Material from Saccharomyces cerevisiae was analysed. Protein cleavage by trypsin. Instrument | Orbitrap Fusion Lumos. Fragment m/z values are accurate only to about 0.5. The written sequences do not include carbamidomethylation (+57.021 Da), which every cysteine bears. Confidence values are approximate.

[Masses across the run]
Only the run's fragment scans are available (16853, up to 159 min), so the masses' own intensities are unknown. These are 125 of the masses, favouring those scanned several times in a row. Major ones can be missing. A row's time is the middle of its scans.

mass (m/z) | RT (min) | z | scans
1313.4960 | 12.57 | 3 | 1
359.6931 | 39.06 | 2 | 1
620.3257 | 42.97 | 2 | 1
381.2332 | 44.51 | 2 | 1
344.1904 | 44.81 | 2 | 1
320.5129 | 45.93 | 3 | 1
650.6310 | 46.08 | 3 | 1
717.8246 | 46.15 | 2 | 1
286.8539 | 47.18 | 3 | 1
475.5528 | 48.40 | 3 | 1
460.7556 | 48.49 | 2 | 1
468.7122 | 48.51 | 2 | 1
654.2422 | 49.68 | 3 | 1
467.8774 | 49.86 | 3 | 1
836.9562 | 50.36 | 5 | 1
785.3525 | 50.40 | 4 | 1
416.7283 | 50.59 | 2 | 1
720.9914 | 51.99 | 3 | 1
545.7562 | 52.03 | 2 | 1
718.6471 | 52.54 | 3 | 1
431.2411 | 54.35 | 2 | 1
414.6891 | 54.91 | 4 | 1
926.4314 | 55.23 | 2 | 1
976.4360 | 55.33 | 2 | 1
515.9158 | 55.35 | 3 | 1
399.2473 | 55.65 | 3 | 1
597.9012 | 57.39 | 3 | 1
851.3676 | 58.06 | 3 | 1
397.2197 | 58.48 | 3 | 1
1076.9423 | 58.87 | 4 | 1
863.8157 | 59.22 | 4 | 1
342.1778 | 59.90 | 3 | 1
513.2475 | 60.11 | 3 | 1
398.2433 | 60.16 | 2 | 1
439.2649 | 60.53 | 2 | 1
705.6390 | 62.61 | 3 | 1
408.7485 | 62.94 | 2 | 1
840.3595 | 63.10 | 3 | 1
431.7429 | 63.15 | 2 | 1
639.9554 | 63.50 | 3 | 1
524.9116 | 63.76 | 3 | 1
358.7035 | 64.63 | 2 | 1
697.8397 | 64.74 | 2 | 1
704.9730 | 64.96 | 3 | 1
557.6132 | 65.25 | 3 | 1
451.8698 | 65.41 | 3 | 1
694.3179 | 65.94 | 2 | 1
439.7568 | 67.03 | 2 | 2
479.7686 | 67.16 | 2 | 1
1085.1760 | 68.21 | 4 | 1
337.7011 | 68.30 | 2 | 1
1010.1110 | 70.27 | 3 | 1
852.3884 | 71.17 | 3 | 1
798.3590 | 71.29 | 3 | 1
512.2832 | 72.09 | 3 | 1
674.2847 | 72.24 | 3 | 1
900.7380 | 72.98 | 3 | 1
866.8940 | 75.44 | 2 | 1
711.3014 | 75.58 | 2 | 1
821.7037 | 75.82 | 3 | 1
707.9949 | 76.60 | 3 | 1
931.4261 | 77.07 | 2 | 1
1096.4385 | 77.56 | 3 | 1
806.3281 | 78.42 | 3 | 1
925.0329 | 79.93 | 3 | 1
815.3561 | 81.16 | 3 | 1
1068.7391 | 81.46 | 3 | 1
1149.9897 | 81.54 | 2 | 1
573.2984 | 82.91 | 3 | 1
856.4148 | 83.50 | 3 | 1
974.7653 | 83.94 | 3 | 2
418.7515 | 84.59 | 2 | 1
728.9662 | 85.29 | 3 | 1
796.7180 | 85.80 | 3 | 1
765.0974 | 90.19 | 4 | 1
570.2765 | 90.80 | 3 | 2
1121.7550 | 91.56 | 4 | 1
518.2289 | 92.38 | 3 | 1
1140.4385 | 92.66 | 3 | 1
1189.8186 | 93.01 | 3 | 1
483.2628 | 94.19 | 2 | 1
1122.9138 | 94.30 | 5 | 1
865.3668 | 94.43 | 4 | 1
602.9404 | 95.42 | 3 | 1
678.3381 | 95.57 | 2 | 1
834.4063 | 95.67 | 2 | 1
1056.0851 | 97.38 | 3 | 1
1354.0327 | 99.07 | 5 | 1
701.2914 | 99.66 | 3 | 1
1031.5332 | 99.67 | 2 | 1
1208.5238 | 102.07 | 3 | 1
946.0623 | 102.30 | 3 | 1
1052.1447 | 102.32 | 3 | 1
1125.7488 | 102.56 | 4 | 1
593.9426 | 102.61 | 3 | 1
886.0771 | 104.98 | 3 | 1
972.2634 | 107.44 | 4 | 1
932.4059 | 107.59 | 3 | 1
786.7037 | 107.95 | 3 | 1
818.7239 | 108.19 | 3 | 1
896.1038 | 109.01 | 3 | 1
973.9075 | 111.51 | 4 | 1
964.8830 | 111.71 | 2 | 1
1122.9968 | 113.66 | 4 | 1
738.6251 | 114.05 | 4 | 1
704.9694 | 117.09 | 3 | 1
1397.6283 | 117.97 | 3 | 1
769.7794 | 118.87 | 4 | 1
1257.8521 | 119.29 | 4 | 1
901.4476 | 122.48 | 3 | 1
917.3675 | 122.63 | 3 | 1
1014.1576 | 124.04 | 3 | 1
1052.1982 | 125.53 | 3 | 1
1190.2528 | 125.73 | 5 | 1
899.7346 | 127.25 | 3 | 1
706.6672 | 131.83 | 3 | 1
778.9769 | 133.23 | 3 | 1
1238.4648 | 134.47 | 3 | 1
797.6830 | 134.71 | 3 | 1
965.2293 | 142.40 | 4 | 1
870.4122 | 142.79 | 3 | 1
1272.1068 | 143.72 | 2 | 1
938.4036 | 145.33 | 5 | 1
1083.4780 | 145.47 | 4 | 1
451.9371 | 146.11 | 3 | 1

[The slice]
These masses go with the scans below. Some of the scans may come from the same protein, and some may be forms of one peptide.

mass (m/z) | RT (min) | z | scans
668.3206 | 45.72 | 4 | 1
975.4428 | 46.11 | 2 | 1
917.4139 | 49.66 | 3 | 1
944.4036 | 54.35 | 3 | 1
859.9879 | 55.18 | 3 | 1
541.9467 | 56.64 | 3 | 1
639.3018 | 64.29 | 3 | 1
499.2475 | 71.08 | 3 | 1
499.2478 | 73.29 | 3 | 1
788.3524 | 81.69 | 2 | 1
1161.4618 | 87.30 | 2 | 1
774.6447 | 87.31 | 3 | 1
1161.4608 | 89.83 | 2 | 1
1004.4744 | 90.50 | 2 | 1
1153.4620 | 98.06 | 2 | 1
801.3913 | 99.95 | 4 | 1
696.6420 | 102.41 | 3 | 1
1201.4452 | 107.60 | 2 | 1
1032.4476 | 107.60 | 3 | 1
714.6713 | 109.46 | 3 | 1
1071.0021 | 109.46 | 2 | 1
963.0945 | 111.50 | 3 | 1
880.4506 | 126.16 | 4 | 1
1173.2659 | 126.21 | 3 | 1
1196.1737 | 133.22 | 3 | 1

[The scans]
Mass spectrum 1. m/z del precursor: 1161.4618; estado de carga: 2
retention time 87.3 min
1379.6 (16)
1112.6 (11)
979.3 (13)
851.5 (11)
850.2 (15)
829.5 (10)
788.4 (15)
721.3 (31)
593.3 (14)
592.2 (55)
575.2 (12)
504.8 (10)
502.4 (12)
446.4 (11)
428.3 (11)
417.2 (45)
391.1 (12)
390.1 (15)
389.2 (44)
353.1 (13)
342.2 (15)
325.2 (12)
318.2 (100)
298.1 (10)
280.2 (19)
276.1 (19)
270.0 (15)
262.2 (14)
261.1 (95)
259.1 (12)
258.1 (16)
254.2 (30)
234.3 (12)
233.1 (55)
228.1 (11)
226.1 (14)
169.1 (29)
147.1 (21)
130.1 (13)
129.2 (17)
Matched peaks: y1 +K 147.1, y2 +E 276.1, y3 +D 391.1, y5 +SN 592.2, y6 +E 721.3, y7 +E 850.2, y8 +E 979.3, b2 +M(ox)I 261.1, b3 +G 318.2, b4 +V 417.2, y2-18 258.1, y5-17 575.2, y12-98 1379.6, a2 233.1, a4 389.2, p-98(2+) 1112.6, y5 isotope 593.3
ID: M(ox)IGVLNNSSES(ph)DEEESNDEK
Match confidence: toss-up
Lower-ranked matches: M(ox)IGVLNNSS(ph)ESDEEESNDEK [long shot]; M(ox)IGVLNNS(ph)SESDEEESNDEK [long shot]
Positional isomers that this scan does not fully resolve.

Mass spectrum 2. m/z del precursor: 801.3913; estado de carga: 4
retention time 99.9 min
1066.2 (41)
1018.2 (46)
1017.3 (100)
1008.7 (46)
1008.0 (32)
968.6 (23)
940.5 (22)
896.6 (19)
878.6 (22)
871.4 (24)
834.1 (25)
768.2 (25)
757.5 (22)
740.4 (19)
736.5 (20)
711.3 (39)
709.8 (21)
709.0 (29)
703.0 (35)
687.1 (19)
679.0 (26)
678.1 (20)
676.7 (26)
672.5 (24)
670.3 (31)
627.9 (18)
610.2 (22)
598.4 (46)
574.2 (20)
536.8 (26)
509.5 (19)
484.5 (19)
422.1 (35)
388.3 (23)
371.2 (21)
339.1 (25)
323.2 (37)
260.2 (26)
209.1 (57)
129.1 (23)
Matched peaks: y2 +LK 260.2, y3 +Q 388.3, y5 +PI 598.4, y16(2+) 940.5, y18(3+) +GP 679.0, y19(2+) +P 1066.2, b2 +AH 209.1, b3 +N 323.2, b4 +V 422.1, b6 +ST 610.2, b7 +F 757.5, b8 +N 871.4, b10(2+) +NS 536.8, b20(3+) 703.0, y1-18 129.1, y3-17 371.2, y15-98(2+) 834.1, y18-98(2+) 968.6, b7-17 or y20(3+) 740.4, y18(2+) or y19-98(2+) 1017.3
ID: AHNVSTFNNSPGPDNDLIRGS(ph)TTEPIQLK
Match confidence: toss-up
Lower-ranked matches: AHNVSTFNNSPGPDNDLIRGST(ph)TEPIQLK [long shot]; AHNVSTFNNSPGPDNDLIRGSTT(ph)EPIQLK [long shot]
Positional isomers that this scan does not fully resolve.

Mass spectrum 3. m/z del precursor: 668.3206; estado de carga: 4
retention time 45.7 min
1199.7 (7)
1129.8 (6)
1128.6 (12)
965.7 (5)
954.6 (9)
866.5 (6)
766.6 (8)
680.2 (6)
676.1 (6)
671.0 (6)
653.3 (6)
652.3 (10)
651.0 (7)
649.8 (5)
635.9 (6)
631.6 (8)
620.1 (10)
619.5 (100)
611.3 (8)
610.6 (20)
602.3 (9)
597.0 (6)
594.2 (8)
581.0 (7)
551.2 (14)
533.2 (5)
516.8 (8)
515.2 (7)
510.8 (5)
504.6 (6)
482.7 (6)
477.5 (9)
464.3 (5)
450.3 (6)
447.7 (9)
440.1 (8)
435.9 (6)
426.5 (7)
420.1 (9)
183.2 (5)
Matched peaks: y4 464.3, y5 +S 551.2, y6 +T 652.3, y7 +N 766.6, y9 +ST 954.6, y11 +SS 1128.6, y12 +A 1199.7, y13(2+) +T 651.0, b19(3+) 602.3, y5-18 533.2, y18-18(2+) 866.5, a2 183.2
ID: LPSSSPHSQAPSGHTASSSTNTSSTTR
Match confidence: very likely
Lower-ranked matches: none in contention

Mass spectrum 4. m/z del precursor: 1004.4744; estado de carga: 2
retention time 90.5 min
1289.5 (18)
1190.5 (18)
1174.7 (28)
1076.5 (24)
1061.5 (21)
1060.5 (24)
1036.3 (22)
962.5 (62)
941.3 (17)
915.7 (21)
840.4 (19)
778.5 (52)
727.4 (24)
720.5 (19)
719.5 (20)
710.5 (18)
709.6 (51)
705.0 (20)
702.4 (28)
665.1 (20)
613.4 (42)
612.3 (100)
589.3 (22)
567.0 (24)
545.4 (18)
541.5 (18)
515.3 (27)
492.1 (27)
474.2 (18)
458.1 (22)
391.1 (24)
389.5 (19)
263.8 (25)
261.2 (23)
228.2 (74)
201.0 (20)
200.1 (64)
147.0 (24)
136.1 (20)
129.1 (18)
Matched peaks: y1 +K 147.0, y5 515.3, y6 +P 612.3, y10 1060.5, y11 +N 1174.7, b2 +NI 228.2, b3 +Y 391.1, b4 +T 492.1, b6 +NI 719.5, y1-18 129.1, y8-98 778.5, y10-98 962.5, y11-98 1076.5, y12-98 1190.5, y14-98(2+) 709.6, b4-18 474.2, b5-17 589.3, b6-17 702.4, a2 200.1, imm. Y 136.1, y6 isotope 613.4
ID: NIYTNINNPSPS(ph)PPPSSK at M+1
Match confidence: very likely
Lower-ranked matches: NIYTNINNPS(ph)PSPPPSSK at M+1 [long shot]
Positional isomers that this scan does not fully resolve.

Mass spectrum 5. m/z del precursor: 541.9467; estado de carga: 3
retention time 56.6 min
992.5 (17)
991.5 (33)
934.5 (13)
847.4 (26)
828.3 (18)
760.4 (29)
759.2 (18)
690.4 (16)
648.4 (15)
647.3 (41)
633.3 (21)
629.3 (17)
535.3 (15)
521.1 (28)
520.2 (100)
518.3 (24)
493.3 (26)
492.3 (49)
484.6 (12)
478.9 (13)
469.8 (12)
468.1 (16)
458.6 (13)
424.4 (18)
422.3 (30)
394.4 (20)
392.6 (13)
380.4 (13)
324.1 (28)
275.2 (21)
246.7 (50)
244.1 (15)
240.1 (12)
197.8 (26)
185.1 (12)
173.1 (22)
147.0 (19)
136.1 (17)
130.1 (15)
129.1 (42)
Matched peaks: y1 +K 147.0, y2 +K 275.2, y4 +NE 518.3, y5 +E 647.3, y6 +L 760.4, y7 +S 847.4, y7(2+) 424.4, y8 +S 934.5, y8(2+) 468.1, y9 +G 991.5, b2 +RS(ph) 324.1, b4 +PV 520.2, b5 +I 633.3, b6 +G 690.4, y5-18 629.3, b4-98 422.3, b7-18(2+) 380.4, a4 492.3, a1 or y1-18 129.1, b4 isotope 521.1, y5 isotope 648.4, y9 isotope 992.5
ID: RS(ph)PVIGSSLENEKK
Match confidence: near certain
Lower-ranked matches: none in contention

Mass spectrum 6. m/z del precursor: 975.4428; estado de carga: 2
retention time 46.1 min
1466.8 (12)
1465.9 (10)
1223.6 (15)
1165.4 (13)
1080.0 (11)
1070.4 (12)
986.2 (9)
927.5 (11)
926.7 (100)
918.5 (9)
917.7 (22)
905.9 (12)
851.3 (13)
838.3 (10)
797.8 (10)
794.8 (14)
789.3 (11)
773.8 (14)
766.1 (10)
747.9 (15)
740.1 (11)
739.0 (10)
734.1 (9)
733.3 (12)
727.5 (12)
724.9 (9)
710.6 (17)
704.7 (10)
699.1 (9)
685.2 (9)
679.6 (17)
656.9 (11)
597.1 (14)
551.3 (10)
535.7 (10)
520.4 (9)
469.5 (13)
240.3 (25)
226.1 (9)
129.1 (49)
Matched peaks: no ion series assigned
ID: no peptide assigned

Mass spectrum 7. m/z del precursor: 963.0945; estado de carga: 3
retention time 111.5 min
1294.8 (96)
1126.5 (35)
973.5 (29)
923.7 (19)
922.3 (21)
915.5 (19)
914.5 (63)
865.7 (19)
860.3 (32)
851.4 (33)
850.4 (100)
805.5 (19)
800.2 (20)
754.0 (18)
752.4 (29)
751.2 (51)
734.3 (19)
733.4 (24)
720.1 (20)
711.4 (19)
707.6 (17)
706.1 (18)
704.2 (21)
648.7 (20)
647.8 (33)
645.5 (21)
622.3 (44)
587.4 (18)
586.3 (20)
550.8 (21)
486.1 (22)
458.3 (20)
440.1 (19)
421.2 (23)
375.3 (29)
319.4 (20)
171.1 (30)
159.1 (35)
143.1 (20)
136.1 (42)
Matched peaks: y6 622.3, y7 +E 751.2, y8 +V 850.4, y10 +YI 1126.5, b2 +VA 171.1, b5 +ASE 458.3, y7-18 733.4, b14-98(2+) 704.2, a2 143.1, imm. Y 136.1, y7 isotope 752.4, y8 isotope 851.4
ID: VAASETFT(ph)ATSEDDQQYIVESSEATK
Match confidence: long shot
Lower-ranked matches: VAAS(ph)ETFTATSEDDQQYIVESSEATK [long shot]; VAASET(ph)FTATSEDDQQYIVESSEATK [long shot]; VAASETFTATS(ph)EDDQQYIVESSEATK [long shot]
Positional isomers that this scan does not fully resolve.

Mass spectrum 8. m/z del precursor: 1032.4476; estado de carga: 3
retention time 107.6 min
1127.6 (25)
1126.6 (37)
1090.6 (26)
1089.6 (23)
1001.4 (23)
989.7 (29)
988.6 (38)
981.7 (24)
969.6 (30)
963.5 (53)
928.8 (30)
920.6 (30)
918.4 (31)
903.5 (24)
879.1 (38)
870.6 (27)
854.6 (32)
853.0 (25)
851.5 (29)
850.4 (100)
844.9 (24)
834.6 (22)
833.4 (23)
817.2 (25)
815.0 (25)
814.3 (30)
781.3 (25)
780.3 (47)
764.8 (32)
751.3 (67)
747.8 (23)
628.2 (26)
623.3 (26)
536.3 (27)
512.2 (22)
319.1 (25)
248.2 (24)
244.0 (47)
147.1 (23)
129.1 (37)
Matched peaks: y1 +K 147.1, y2 +T 248.2, y3 +A 319.1, y7 751.3, y8 +V 850.4, y9 +I 963.5, y10 +Y 1126.6, y1-18 129.1, y8-17 833.4, b10-98 988.6, b11-98 1089.6, y8 isotope 851.5, b10-98 isotope 989.7, y10 isotope 1127.6
ID: KVAASETFT(ph)ATS(ph)EDDQQYIVESSEATK
Match confidence: long shot
Lower-ranked matches: KVAASETFTAT(ph)S(ph)EDDQQYIVESSEATK [long shot]; KVAAS(ph)ETFTATS(ph)EDDQQYIVESSEATK [long shot]; KVAASET(ph)FTATS(ph)EDDQQYIVESSEATK [long shot]
Positional isomers that this scan does not fully resolve.

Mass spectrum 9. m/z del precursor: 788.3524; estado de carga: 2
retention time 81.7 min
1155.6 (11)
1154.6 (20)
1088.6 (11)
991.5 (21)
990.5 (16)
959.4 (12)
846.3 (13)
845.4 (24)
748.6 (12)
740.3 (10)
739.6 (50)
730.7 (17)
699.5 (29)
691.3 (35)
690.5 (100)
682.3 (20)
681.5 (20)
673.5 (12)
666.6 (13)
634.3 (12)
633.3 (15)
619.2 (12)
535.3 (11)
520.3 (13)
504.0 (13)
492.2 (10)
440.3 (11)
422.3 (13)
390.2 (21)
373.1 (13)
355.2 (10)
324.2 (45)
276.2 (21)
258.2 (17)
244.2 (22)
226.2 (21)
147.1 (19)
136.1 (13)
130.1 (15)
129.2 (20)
Compared with scan 5, this peptide measures about 48.13 Da lighter. The peaks in common include that scan's b2, b4, b5, b6 and y1.
Matched peaks: y1 +K 147.1, y2 +E 276.2, y3 +N 390.2, b2 +RS(ph) 324.2, b4 +PV 520.3, b5 +I 633.3, b6 +G 690.5, y2-18 258.2, y3-17 373.1, y8-98 845.4, y11-98 1154.6, b2-98 226.2, b4-98 422.3, b5-98 535.3, b6-17 673.5, b9-98 959.4, b10-98 1088.6, b12-98(2+) 666.6, a4 492.2, a1 or y1-18 129.2, p-98(2+) 739.6
ID: RS(ph)PVIGSS(ph)LENEK
Match confidence: toss-up
Lower-ranked matches: RS(ph)PVIGS(ph)SLENEK [toss-up]
Positional isomers that this scan does not fully resolve.

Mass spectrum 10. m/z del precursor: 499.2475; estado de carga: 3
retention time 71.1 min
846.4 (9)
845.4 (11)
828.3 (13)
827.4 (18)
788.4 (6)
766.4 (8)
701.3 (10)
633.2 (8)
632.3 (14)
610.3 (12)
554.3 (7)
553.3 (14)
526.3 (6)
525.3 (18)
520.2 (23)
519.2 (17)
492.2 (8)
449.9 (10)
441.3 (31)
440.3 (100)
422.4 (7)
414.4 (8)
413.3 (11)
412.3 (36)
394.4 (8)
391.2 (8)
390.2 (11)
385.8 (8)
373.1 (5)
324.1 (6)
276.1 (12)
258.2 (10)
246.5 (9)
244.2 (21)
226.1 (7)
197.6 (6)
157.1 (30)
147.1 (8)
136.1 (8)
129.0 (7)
Matched peaks: y1 +K 147.1, y2 +E 276.1, y3 +N 390.2, y4 +E 519.2, y5 +L 632.3, b2 +RS 244.2, b4 +PV 440.3, b5 +I 553.3, b6 +G 610.3, y2-18 258.2, y3-17 373.1, y6-98 701.3, y7-98 788.4, y8-98 845.4, b2-18 226.1, b3-17 324.1, b4-18 422.4, b8-98 766.4, a4 412.3, a5 525.3, b4 isotope 441.3
ID: RSPVIGSS(ph)LENEK
Match confidence: toss-up
Lower-ranked matches: RSPVIGS(ph)SLENEK [toss-up]
Positional isomers that this scan does not fully resolve.

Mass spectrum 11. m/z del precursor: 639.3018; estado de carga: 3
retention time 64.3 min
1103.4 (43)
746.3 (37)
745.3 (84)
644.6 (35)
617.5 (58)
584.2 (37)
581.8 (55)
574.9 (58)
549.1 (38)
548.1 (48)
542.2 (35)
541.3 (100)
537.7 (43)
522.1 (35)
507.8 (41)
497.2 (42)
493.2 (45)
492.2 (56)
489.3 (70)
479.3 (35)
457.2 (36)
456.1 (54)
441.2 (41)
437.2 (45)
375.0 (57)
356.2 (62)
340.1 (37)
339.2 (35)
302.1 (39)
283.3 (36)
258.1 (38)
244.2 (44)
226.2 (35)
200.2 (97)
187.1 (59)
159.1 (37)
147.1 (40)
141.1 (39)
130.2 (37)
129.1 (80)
Matched peaks: y1 +K 147.1, y3 +NN 375.0, y4 +N 489.3, y7 +GAQ 745.3, y11 1103.4, b3 +NLQ 356.2, b11(2+) 522.1, a2 200.2, y7 isotope 746.3
ID: NLQEGTGLGDGEGAQNNNK
Match confidence: very likely
Lower-ranked matches: none in contention

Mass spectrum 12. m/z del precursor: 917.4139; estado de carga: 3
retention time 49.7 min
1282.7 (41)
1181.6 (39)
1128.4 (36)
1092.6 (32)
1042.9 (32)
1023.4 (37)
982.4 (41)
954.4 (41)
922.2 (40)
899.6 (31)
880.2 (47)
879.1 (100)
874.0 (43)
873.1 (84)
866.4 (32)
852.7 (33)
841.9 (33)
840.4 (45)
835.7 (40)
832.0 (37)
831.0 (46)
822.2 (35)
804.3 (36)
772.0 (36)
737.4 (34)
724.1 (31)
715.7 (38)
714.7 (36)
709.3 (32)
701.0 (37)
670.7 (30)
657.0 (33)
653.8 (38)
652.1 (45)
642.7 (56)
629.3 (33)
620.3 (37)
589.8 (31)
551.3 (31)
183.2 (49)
Matched peaks: y5 551.3, y6 +T 652.1, y9 +STN 954.4, b16(2+) 772.0, y12-98 1181.6, a2 183.2, y20(2+) or y10-98 1023.4
ID: LPSSSPHSQAPSGHTASS(ph)STNTSSTTR
Match confidence: long shot
Lower-ranked matches: LPSSSPHSQAPSGHTAS(ph)SSTNTSSTTR [long shot]; LPSSS(ph)PHSQAPSGHTASSSTNTSSTTR [long shot]; LPSSSPHSQAPSGHT(ph)ASSSTNTSSTTR [long shot]
Positional isomers that this scan does not fully resolve.

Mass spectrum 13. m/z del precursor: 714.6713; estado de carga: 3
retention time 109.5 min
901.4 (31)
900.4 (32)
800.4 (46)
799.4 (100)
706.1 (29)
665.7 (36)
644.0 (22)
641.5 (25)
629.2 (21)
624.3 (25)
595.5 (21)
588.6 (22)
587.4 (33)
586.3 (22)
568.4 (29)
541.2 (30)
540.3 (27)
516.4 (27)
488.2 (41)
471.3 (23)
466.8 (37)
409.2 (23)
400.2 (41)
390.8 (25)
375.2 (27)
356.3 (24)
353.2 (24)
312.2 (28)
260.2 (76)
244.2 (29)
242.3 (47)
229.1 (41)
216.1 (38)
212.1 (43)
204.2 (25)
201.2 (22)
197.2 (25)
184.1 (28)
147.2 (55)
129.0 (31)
Matched peaks: y1 +K 147.2, y2 +L 260.2, y3 +D 375.2, y4 +I 488.2, y5 +V 587.4, y7 +PD 799.4, y7(2+) 400.2, b2 +NN 229.1, y1-18 129.0, y2-18 242.3, y4-17 471.3, a2 201.2, y8 or y16(2+) 900.4, y7 isotope 800.4
ID: NNNTS(ph)QISSTNTPDVIDLK at M+1
Match confidence: long shot
Lower-ranked matches: NNNTSQIS(ph)STNTPDVIDLK at M+1 [long shot]; NNNTSQISS(ph)TNTPDVIDLK at M+1 [long shot]; NNNTSQISST(ph)NTPDVIDLK at M+1 [long shot]
Positional isomers that this scan does not fully resolve.

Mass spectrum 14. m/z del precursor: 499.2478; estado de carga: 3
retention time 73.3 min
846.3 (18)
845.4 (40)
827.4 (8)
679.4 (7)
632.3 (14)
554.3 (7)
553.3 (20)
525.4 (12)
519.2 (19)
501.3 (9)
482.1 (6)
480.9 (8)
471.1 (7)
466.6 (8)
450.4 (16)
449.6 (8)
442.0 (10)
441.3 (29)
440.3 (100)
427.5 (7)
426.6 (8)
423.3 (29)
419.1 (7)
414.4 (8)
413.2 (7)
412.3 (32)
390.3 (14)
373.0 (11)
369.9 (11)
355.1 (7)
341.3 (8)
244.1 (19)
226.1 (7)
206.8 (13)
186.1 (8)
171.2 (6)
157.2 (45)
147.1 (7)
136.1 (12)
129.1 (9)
Compared with scan 5, this peptide measures about 128.10 Da lighter. Shared peaks include scan 5's y1. Moved by the same mass: scan 5's y4 to 390.3 (y3 here), y5 to 519.2 (y4 here), y6 to 632.3 (y5 here).
Matched peaks: y1 +K 147.1, y3 +NE 390.3, y4 +E 519.2, y5 +L 632.3, b2 +RS 244.1, b3 +P 341.3, b3(2+) 171.2, b4 +V 440.3, b5 +I 553.3, y8-98 845.4, b2-18 226.1, b7-98 679.4, a4 412.3, a1 or y1-18 129.1, y8-98(2+) or b4-17 423.3, p-98(3+) 466.6, b4 isotope 441.3, b5 isotope 554.3, y8-98 isotope 846.3
ID: RSPVIGS(ph)SLENEK
Match confidence: toss-up
Lower-ranked matches: RSPVIGSS(ph)LENEK [toss-up]
Positional isomers that this scan does not fully resolve.

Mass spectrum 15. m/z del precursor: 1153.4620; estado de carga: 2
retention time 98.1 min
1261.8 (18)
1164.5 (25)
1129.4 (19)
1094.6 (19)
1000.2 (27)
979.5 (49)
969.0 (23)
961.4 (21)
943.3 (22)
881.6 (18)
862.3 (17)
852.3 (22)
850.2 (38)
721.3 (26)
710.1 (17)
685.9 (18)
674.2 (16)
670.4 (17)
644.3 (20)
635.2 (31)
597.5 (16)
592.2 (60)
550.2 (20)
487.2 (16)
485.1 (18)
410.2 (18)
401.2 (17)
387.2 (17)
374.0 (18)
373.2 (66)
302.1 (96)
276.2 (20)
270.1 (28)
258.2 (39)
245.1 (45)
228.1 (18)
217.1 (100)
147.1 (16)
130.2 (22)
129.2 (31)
Matched peaks: y1 +K 147.1, y2 +E 276.2, y5 +SND 592.2, y6 +E 721.3, y7 +E 850.2, y8 +E 979.5, y9 +D 1094.6, b2 +MI 245.1, b3 +G 302.1, b4 +V 401.2, y1-18 129.2, y2-18 258.2, y4-18 487.2, y8-18 961.4, y10-17 1164.5, b2-17 228.1, a2 217.1, y3-18 or a4 373.2
ID: MIGVLNNSS(ph)ESDEEESNDEK
Match confidence: toss-up
Lower-ranked matches: MIGVLNNS(ph)SESDEEESNDEK [long shot]; MIGVLNNSSES(ph)DEEESNDEK [long shot]
Positional isomers that this scan does not fully resolve.

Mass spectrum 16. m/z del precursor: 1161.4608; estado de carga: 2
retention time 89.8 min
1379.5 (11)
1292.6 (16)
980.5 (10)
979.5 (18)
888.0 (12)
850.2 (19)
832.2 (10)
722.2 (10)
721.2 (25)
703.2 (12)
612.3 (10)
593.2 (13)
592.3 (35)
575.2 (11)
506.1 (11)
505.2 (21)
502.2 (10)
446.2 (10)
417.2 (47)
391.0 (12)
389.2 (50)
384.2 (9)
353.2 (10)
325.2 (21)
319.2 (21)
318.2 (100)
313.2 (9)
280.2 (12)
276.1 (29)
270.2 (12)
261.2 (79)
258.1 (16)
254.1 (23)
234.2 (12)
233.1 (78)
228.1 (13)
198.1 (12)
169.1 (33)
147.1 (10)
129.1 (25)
Matched peaks: y1 +K 147.1, y2 +E 276.1, y3 +D 391.0, y4 +N 505.2, y5 +S 592.3, y6 +E 721.2, y7 +E 850.2, y8 +E 979.5, b2 +M(ox)I 261.2, b3 +G 318.2, b4 +V 417.2, y1-18 129.1, y2-18 258.1, y5-17 575.2, y6-18 703.2, y7-18 832.2, y11-98 1292.6, y12-98 1379.5, y15-18(2+) 888.0, a2 233.1, a4 389.2, a5 502.2, y5 isotope 593.2, y6 isotope 722.2, y8 isotope 980.5
ID: M(ox)IGVLNNSSES(ph)DEEESNDEK
Match confidence: toss-up
Lower-ranked matches: M(ox)IGVLNNSS(ph)ESDEEESNDEK [toss-up]; M(ox)IGVLNNS(ph)SESDEEESNDEK [long shot]
Positional isomers that this scan does not fully resolve.

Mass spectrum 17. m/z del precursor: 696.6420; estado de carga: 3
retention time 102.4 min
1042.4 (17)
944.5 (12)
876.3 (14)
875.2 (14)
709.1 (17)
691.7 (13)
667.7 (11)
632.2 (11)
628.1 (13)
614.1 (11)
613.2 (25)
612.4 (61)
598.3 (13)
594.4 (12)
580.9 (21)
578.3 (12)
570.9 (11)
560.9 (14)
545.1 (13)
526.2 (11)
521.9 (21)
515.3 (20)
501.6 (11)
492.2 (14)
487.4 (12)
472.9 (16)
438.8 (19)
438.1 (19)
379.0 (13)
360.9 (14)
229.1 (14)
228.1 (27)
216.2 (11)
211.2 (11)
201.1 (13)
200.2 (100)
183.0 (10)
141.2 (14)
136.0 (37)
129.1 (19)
Matched peaks: y5 515.3, y6 +P 612.4, y8 +PS(ph) 876.3, y10(2+) +PS(ph) 570.9, y11(2+) +N 628.1, b2 +NI 228.1, b4 +YT 492.2, y1-18 129.1, y2-18 216.2, y6-18 594.4, y10-98 1042.4, a2 200.2, a5 578.3, imm. Y 136.0, y6 isotope 613.2
ID: NIYTNINNPS(ph)PS(ph)PPPSSK at M+1
Match confidence: very likely
Lower-ranked matches: none in contention

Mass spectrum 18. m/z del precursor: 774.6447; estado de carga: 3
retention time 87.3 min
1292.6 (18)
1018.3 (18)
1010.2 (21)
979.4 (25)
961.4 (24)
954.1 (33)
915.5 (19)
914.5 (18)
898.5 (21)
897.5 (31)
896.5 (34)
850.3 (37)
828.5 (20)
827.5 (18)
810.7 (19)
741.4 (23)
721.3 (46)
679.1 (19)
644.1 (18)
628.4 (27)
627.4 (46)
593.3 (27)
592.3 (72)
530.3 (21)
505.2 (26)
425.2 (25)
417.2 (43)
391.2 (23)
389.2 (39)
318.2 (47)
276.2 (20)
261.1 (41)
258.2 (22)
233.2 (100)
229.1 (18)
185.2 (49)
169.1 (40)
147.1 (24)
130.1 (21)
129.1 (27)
Matched peaks: y1 +K 147.1, y2 +E 276.2, y3 +D 391.2, y4 +N 505.2, y5 +S 592.3, y6 +E 721.3, y7 +E 850.3, y8 +E 979.4, y15(2+) 896.5, b2 +M(ox)I 261.1, b3 +G 318.2, b4 +V 417.2, b5 +L 530.3, y1-18 129.1, y2-18 258.2, y8-18 961.4, y17-98(2+) 954.1, b6-17 627.4, b7-17 741.4, b8-18 827.5, b9-18 914.5, a2 233.2, a4 389.2, y5 isotope 593.3
ID: M(ox)IGVLNNSSES(ph)DEEESNDEK
Match confidence: toss-up
Lower-ranked matches: M(ox)IGVLNNSS(ph)ESDEEESNDEK [long shot]; M(ox)IGVLNNS(ph)SESDEEESNDEK [long shot]
Positional isomers that this scan does not fully resolve.

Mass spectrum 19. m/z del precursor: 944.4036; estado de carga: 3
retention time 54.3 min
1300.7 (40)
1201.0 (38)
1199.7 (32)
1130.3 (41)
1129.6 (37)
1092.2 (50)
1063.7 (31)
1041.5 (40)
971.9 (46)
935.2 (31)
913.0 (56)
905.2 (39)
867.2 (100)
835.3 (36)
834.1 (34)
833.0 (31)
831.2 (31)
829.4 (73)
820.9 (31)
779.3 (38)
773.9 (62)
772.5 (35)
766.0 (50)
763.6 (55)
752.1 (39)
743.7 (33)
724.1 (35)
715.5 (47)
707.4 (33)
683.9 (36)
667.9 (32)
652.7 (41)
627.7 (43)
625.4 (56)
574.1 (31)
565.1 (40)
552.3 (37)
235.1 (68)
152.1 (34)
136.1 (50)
Matched peaks: y8 867.2, y10 +SS 1041.5, y12 +AS 1199.7, y13 +T 1300.7, b11(2+) 625.4, b14(2+) +SGH 766.0
ID: LPSS(ph)S(ph)PHSQAPSGHTASSSTNTSSTTR at M+1
Match confidence: long shot
Lower-ranked matches: LPSSS(ph)PHS(ph)QAPSGHTASSSTNTSSTTR at M+1 [long shot]; LPSSS(ph)PHSQAPS(ph)GHTASSSTNTSSTTR at M+1 [long shot]; LPS(ph)SS(ph)PHSQAPSGHTASSSTNTSSTTR at M+1 [long shot]
Positional isomers that this scan does not fully resolve.

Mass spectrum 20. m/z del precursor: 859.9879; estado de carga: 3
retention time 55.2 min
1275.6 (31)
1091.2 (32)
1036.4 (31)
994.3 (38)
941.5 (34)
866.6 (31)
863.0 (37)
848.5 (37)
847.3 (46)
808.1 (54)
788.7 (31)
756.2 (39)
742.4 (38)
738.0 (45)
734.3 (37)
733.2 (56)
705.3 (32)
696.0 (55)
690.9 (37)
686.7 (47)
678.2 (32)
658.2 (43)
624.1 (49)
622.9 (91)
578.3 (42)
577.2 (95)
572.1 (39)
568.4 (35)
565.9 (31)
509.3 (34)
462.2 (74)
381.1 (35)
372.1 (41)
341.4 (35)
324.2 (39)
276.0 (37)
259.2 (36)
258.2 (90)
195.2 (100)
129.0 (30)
Matched peaks: y2 +EK 276.0, y4 +SV 462.2, y5 +D 577.2, y7 +GV 733.2, y8 +N 847.3, y10 +DE 1091.2, y12(2+) +S(ph)G 658.2, y13(2+) +G 686.7, b2 +GH 195.2, b3 +E 324.2, b4 +G 381.1, b5 +K 509.3, b16(2+) 866.6, y1-18 129.0, b10-98 994.3, y5 isotope 578.3
ID: GHEGKS(ph)DDEGNGS(ph)GDENGVDSVEK
Match confidence: near certain
Lower-ranked matches: none in contention

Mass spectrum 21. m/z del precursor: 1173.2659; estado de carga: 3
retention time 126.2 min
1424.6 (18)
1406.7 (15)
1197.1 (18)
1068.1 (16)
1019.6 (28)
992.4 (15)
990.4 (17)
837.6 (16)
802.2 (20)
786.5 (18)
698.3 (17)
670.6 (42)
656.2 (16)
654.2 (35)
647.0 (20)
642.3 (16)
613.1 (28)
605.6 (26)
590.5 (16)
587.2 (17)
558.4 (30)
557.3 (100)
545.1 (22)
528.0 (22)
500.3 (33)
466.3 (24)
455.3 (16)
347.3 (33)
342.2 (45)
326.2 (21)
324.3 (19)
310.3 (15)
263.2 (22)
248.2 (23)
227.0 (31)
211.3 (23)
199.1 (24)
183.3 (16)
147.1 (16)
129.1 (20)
Matched peaks: y1 +K 147.1, y2 +T 248.2, y3 +V 347.3, y5 +PI 557.3, y6 +L 670.6, y10(2+) 590.5, b3 +TSH 326.2, b27(2+) 1424.6, y1-18 129.1, y5 isotope 558.4
ID: TSHKMSPTSSIIGIPEDGELSGNQS(ph)TILPIVTK
Match confidence: long shot
Lower-ranked matches: TSHKMSPTSSIIGIPEDGELS(ph)GNQSTILPIVTK [long shot]; TSHKMS(ph)PTSSIIGIPEDGELSGNQSTILPIVTK [long shot]; TSHKMSPTSSIIGIPEDGELSGNQST(ph)ILPIVTK [long shot]
Positional isomers that this scan does not fully resolve.

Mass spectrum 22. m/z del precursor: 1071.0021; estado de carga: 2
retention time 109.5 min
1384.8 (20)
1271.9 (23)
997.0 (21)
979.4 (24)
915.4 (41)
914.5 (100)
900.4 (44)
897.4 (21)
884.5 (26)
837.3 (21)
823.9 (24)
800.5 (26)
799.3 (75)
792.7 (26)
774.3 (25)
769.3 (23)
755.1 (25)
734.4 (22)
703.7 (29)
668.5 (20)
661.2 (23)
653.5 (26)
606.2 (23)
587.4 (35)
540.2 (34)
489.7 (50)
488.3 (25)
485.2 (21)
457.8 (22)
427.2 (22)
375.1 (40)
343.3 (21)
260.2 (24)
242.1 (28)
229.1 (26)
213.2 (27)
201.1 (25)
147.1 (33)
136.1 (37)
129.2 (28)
Matched peaks: y1 +K 147.1, y2 +L 260.2, y3 +D 375.1, y4 +I 488.3, y5 +V 587.4, y7 +PD 799.3, y8 +T 900.4, b2 +NN 229.1, b3 +N 343.3, y1-18 129.2, y2-18 242.1, y13-98 1384.8, b4-17 427.2, a2 201.1, y7 isotope 800.5
ID: NNNTSQISS(ph)TNTPDVIDLK
Match confidence: long shot
Lower-ranked matches: NNNTSQIS(ph)STNTPDVIDLK [long shot]; NNNTSQISSTNT(ph)PDVIDLK [long shot]; NNNTSQISST(ph)NTPDVIDLK [long shot]
Positional isomers that this scan does not fully resolve.

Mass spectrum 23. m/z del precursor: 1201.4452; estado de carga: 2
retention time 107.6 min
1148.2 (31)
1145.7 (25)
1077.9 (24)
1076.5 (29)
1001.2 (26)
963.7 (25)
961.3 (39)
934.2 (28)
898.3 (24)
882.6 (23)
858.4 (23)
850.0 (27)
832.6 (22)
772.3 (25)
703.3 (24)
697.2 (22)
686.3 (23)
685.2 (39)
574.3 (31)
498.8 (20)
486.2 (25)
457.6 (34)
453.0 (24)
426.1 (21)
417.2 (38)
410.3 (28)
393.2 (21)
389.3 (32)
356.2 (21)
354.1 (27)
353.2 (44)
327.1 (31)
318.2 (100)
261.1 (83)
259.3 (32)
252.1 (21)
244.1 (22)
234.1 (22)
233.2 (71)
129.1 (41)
Matched peaks: b2 +M(ox)I 261.1, b3 +G 318.2, b4 +V 417.2, y1-18 129.1, y5-98 574.3, y6-98 703.3, y8-98 961.3, y9-98 1076.5, a2 233.2, a4 389.3
ID: M(ox)IGVLNNSS(ph)ESDEEES(ph)NDEK
Match confidence: long shot
Lower-ranked matches: M(ox)IGVLNNS(ph)SESDEEES(ph)NDEK [long shot]; M(ox)IGVLNNSSES(ph)DEEES(ph)NDEK [long shot]
Positional isomers that this scan does not fully resolve.

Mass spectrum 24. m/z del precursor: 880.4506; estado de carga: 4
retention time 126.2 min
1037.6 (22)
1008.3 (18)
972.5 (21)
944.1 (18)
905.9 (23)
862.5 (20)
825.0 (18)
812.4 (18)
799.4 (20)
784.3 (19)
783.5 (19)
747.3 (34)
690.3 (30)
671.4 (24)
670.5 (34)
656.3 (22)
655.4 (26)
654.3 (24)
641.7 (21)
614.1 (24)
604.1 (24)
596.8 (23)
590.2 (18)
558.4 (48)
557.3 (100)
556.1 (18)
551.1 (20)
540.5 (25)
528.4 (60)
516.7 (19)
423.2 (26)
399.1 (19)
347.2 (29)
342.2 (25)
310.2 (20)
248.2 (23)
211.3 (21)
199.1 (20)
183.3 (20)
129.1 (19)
Matched peaks: y2 +TK 248.2, y3 +V 347.2, y5 +PI 557.3, y6 +L 670.5, y7 +I 783.5, b9 1037.6, y1-18 129.1, b6-98 654.3, b13-98(2+) 655.4, b16-98(2+) 825.0, y5 isotope 558.4
ID: TSHKMS(ph)PTSSIIGIPEDGELSGNQSTILPIVTK at M+1
Match confidence: toss-up
Lower-ranked matches: TSHKMSPTSS(ph)IIGIPEDGELSGNQSTILPIVTK at M+1 [long shot]; TS(ph)HKMSPTSSIIGIPEDGELSGNQSTILPIVTK at M+1 [long shot]; TSHKMSPTS(ph)SIIGIPEDGELSGNQSTILPIVTK at M+1 [long shot]
Positional isomers that this scan does not fully resolve.

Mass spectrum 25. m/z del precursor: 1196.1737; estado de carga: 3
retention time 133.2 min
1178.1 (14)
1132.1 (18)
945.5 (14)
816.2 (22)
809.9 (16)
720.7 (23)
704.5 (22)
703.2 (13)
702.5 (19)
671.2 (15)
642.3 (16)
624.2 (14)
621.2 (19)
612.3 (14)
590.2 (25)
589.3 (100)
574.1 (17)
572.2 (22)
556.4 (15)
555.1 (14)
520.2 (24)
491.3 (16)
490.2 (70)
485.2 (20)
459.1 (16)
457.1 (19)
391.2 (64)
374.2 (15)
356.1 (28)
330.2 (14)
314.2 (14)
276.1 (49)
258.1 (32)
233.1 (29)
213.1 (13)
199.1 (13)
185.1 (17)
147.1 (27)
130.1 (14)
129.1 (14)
Matched peaks: y1 +K 147.1, y2 +E 276.1, y3 +D 391.2, y4 +V 490.2, y5 +V 589.3, y6 +I 702.5, y1-18 129.1, y2-18 258.1, y3-17 374.2, b3-18 330.2, a2 233.1, y4 isotope 491.3, y5 isotope 590.2
ID: FLSSPSGNES(ph)VTTGSDYDEEEDDDDLIVVDEK
Match confidence: long shot
Lower-ranked matches: FLSSPSGNESVTTGS(ph)DYDEEEDDDDLIVVDEK [long shot]; FLSSPS(ph)GNESVTTGSDYDEEEDDDDLIVVDEK [long shot]; FLSSPSGNESVT(ph)TGSDYDEEEDDDDLIVVDEK [long shot]
Positional isomers that this scan does not fully resolve.

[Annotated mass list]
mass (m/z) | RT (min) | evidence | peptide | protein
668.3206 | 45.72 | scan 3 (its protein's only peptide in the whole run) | LPSSSPHSQAPSGHTASSSTNTSSTTR | RSP5 (rests on one peptide)
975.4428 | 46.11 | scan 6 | no label | -
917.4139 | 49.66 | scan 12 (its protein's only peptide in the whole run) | LPSSSPHSQAPSGHTASS(ph)STNTSSTTR (only a guess) | RSP5, if the peptide is right (rests on one peptide)
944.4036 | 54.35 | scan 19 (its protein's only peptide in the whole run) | LPSS(ph)S(ph)PHSQAPSGHTASSSTNTSSTTR at M+1 (only a guess) | RSP5, if the peptide is right (rests on one peptide)
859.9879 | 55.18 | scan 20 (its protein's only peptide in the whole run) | GHEGKS(ph)DDEGNGS(ph)GDENGVDSVEK | YAP7 (rests on one peptide)
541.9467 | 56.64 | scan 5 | RS(ph)PVIGSSLENEKK | FCY2
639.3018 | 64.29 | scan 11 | NLQEGTGLGDGEGAQNNNK | MDN1
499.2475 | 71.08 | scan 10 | RSPVIGSS(ph)LENEK (site uncertain) | FCY2
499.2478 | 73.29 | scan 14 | RSPVIGS(ph)SLENEK (site uncertain) | FCY2
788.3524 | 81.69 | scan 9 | RS(ph)PVIGSS(ph)LENEK (site uncertain) | FCY2
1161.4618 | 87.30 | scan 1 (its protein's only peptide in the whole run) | M(ox)IGVLNNSSES(ph)DEEESNDEK (site uncertain) | RPN13 (rests on one peptide)
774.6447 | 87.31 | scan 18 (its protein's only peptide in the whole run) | M(ox)IGVLNNSSES(ph)DEEESNDEK (site uncertain) | RPN13 (rests on one peptide)
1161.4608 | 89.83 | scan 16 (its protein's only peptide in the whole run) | M(ox)IGVLNNSSES(ph)DEEESNDEK (site uncertain) | RPN13 (rests on one peptide)
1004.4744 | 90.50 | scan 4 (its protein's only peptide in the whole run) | NIYTNINNPSPS(ph)PPPSSK at M+1 (site uncertain) | SOK1 (rests on one peptide)
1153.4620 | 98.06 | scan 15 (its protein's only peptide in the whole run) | MIGVLNNSS(ph)ESDEEESNDEK (site uncertain) | RPN13 (rests on one peptide)
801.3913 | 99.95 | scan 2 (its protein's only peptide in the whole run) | AHNVSTFNNSPGPDNDLIRGS(ph)TTEPIQLK (site uncertain) | TY1B-BL (or a close relative) (rests on one peptide)
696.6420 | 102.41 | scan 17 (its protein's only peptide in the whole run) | NIYTNINNPS(ph)PS(ph)PPPSSK at M+1 | SOK1 (rests on one peptide)
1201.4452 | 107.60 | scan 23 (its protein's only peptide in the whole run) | M(ox)IGVLNNSS(ph)ESDEEES(ph)NDEK (site uncertain) | RPN13 (rests on one peptide)
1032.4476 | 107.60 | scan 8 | KVAASETFT(ph)ATS(ph)EDDQQYIVESSEATK (only a guess) | FCY2, if the peptide is right
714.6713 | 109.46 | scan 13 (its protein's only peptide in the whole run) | NNNTS(ph)QISSTNTPDVIDLK at M+1 (only a guess) | ARP8, if the peptide is right (rests on one peptide)
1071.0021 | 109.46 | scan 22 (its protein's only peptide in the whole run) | NNNTSQISS(ph)TNTPDVIDLK (site uncertain) | ARP8 (rests on one peptide)
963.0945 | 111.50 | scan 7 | VAASETFT(ph)ATSEDDQQYIVESSEATK (only a guess) | FCY2, if the peptide is right
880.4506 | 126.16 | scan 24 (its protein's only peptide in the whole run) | TSHKMS(ph)PTSSIIGIPEDGELSGNQSTILPIVTK at M+1 (only a guess) | COY1, if the peptide is right (rests on one peptide)
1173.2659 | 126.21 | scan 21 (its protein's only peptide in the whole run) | TSHKMSPTSSIIGIPEDGELSGNQS(ph)TILPIVTK (only a guess) | COY1, if the peptide is right (rests on one peptide)
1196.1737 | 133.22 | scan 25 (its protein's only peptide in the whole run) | FLSSPSGNES(ph)VTTGSDYDEEEDDDDLIVVDEK (only a guess) | OPY1, if the peptide is right (rests on one peptide)

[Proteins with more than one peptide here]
- Scans 5, 9, 10 and 14: 2 peptides of Purine-cytosine permease FCY2 (FCY2, P17064). These scans cover residues 17-30 of its 533 residues. Scans 7 and 8 may belong here too.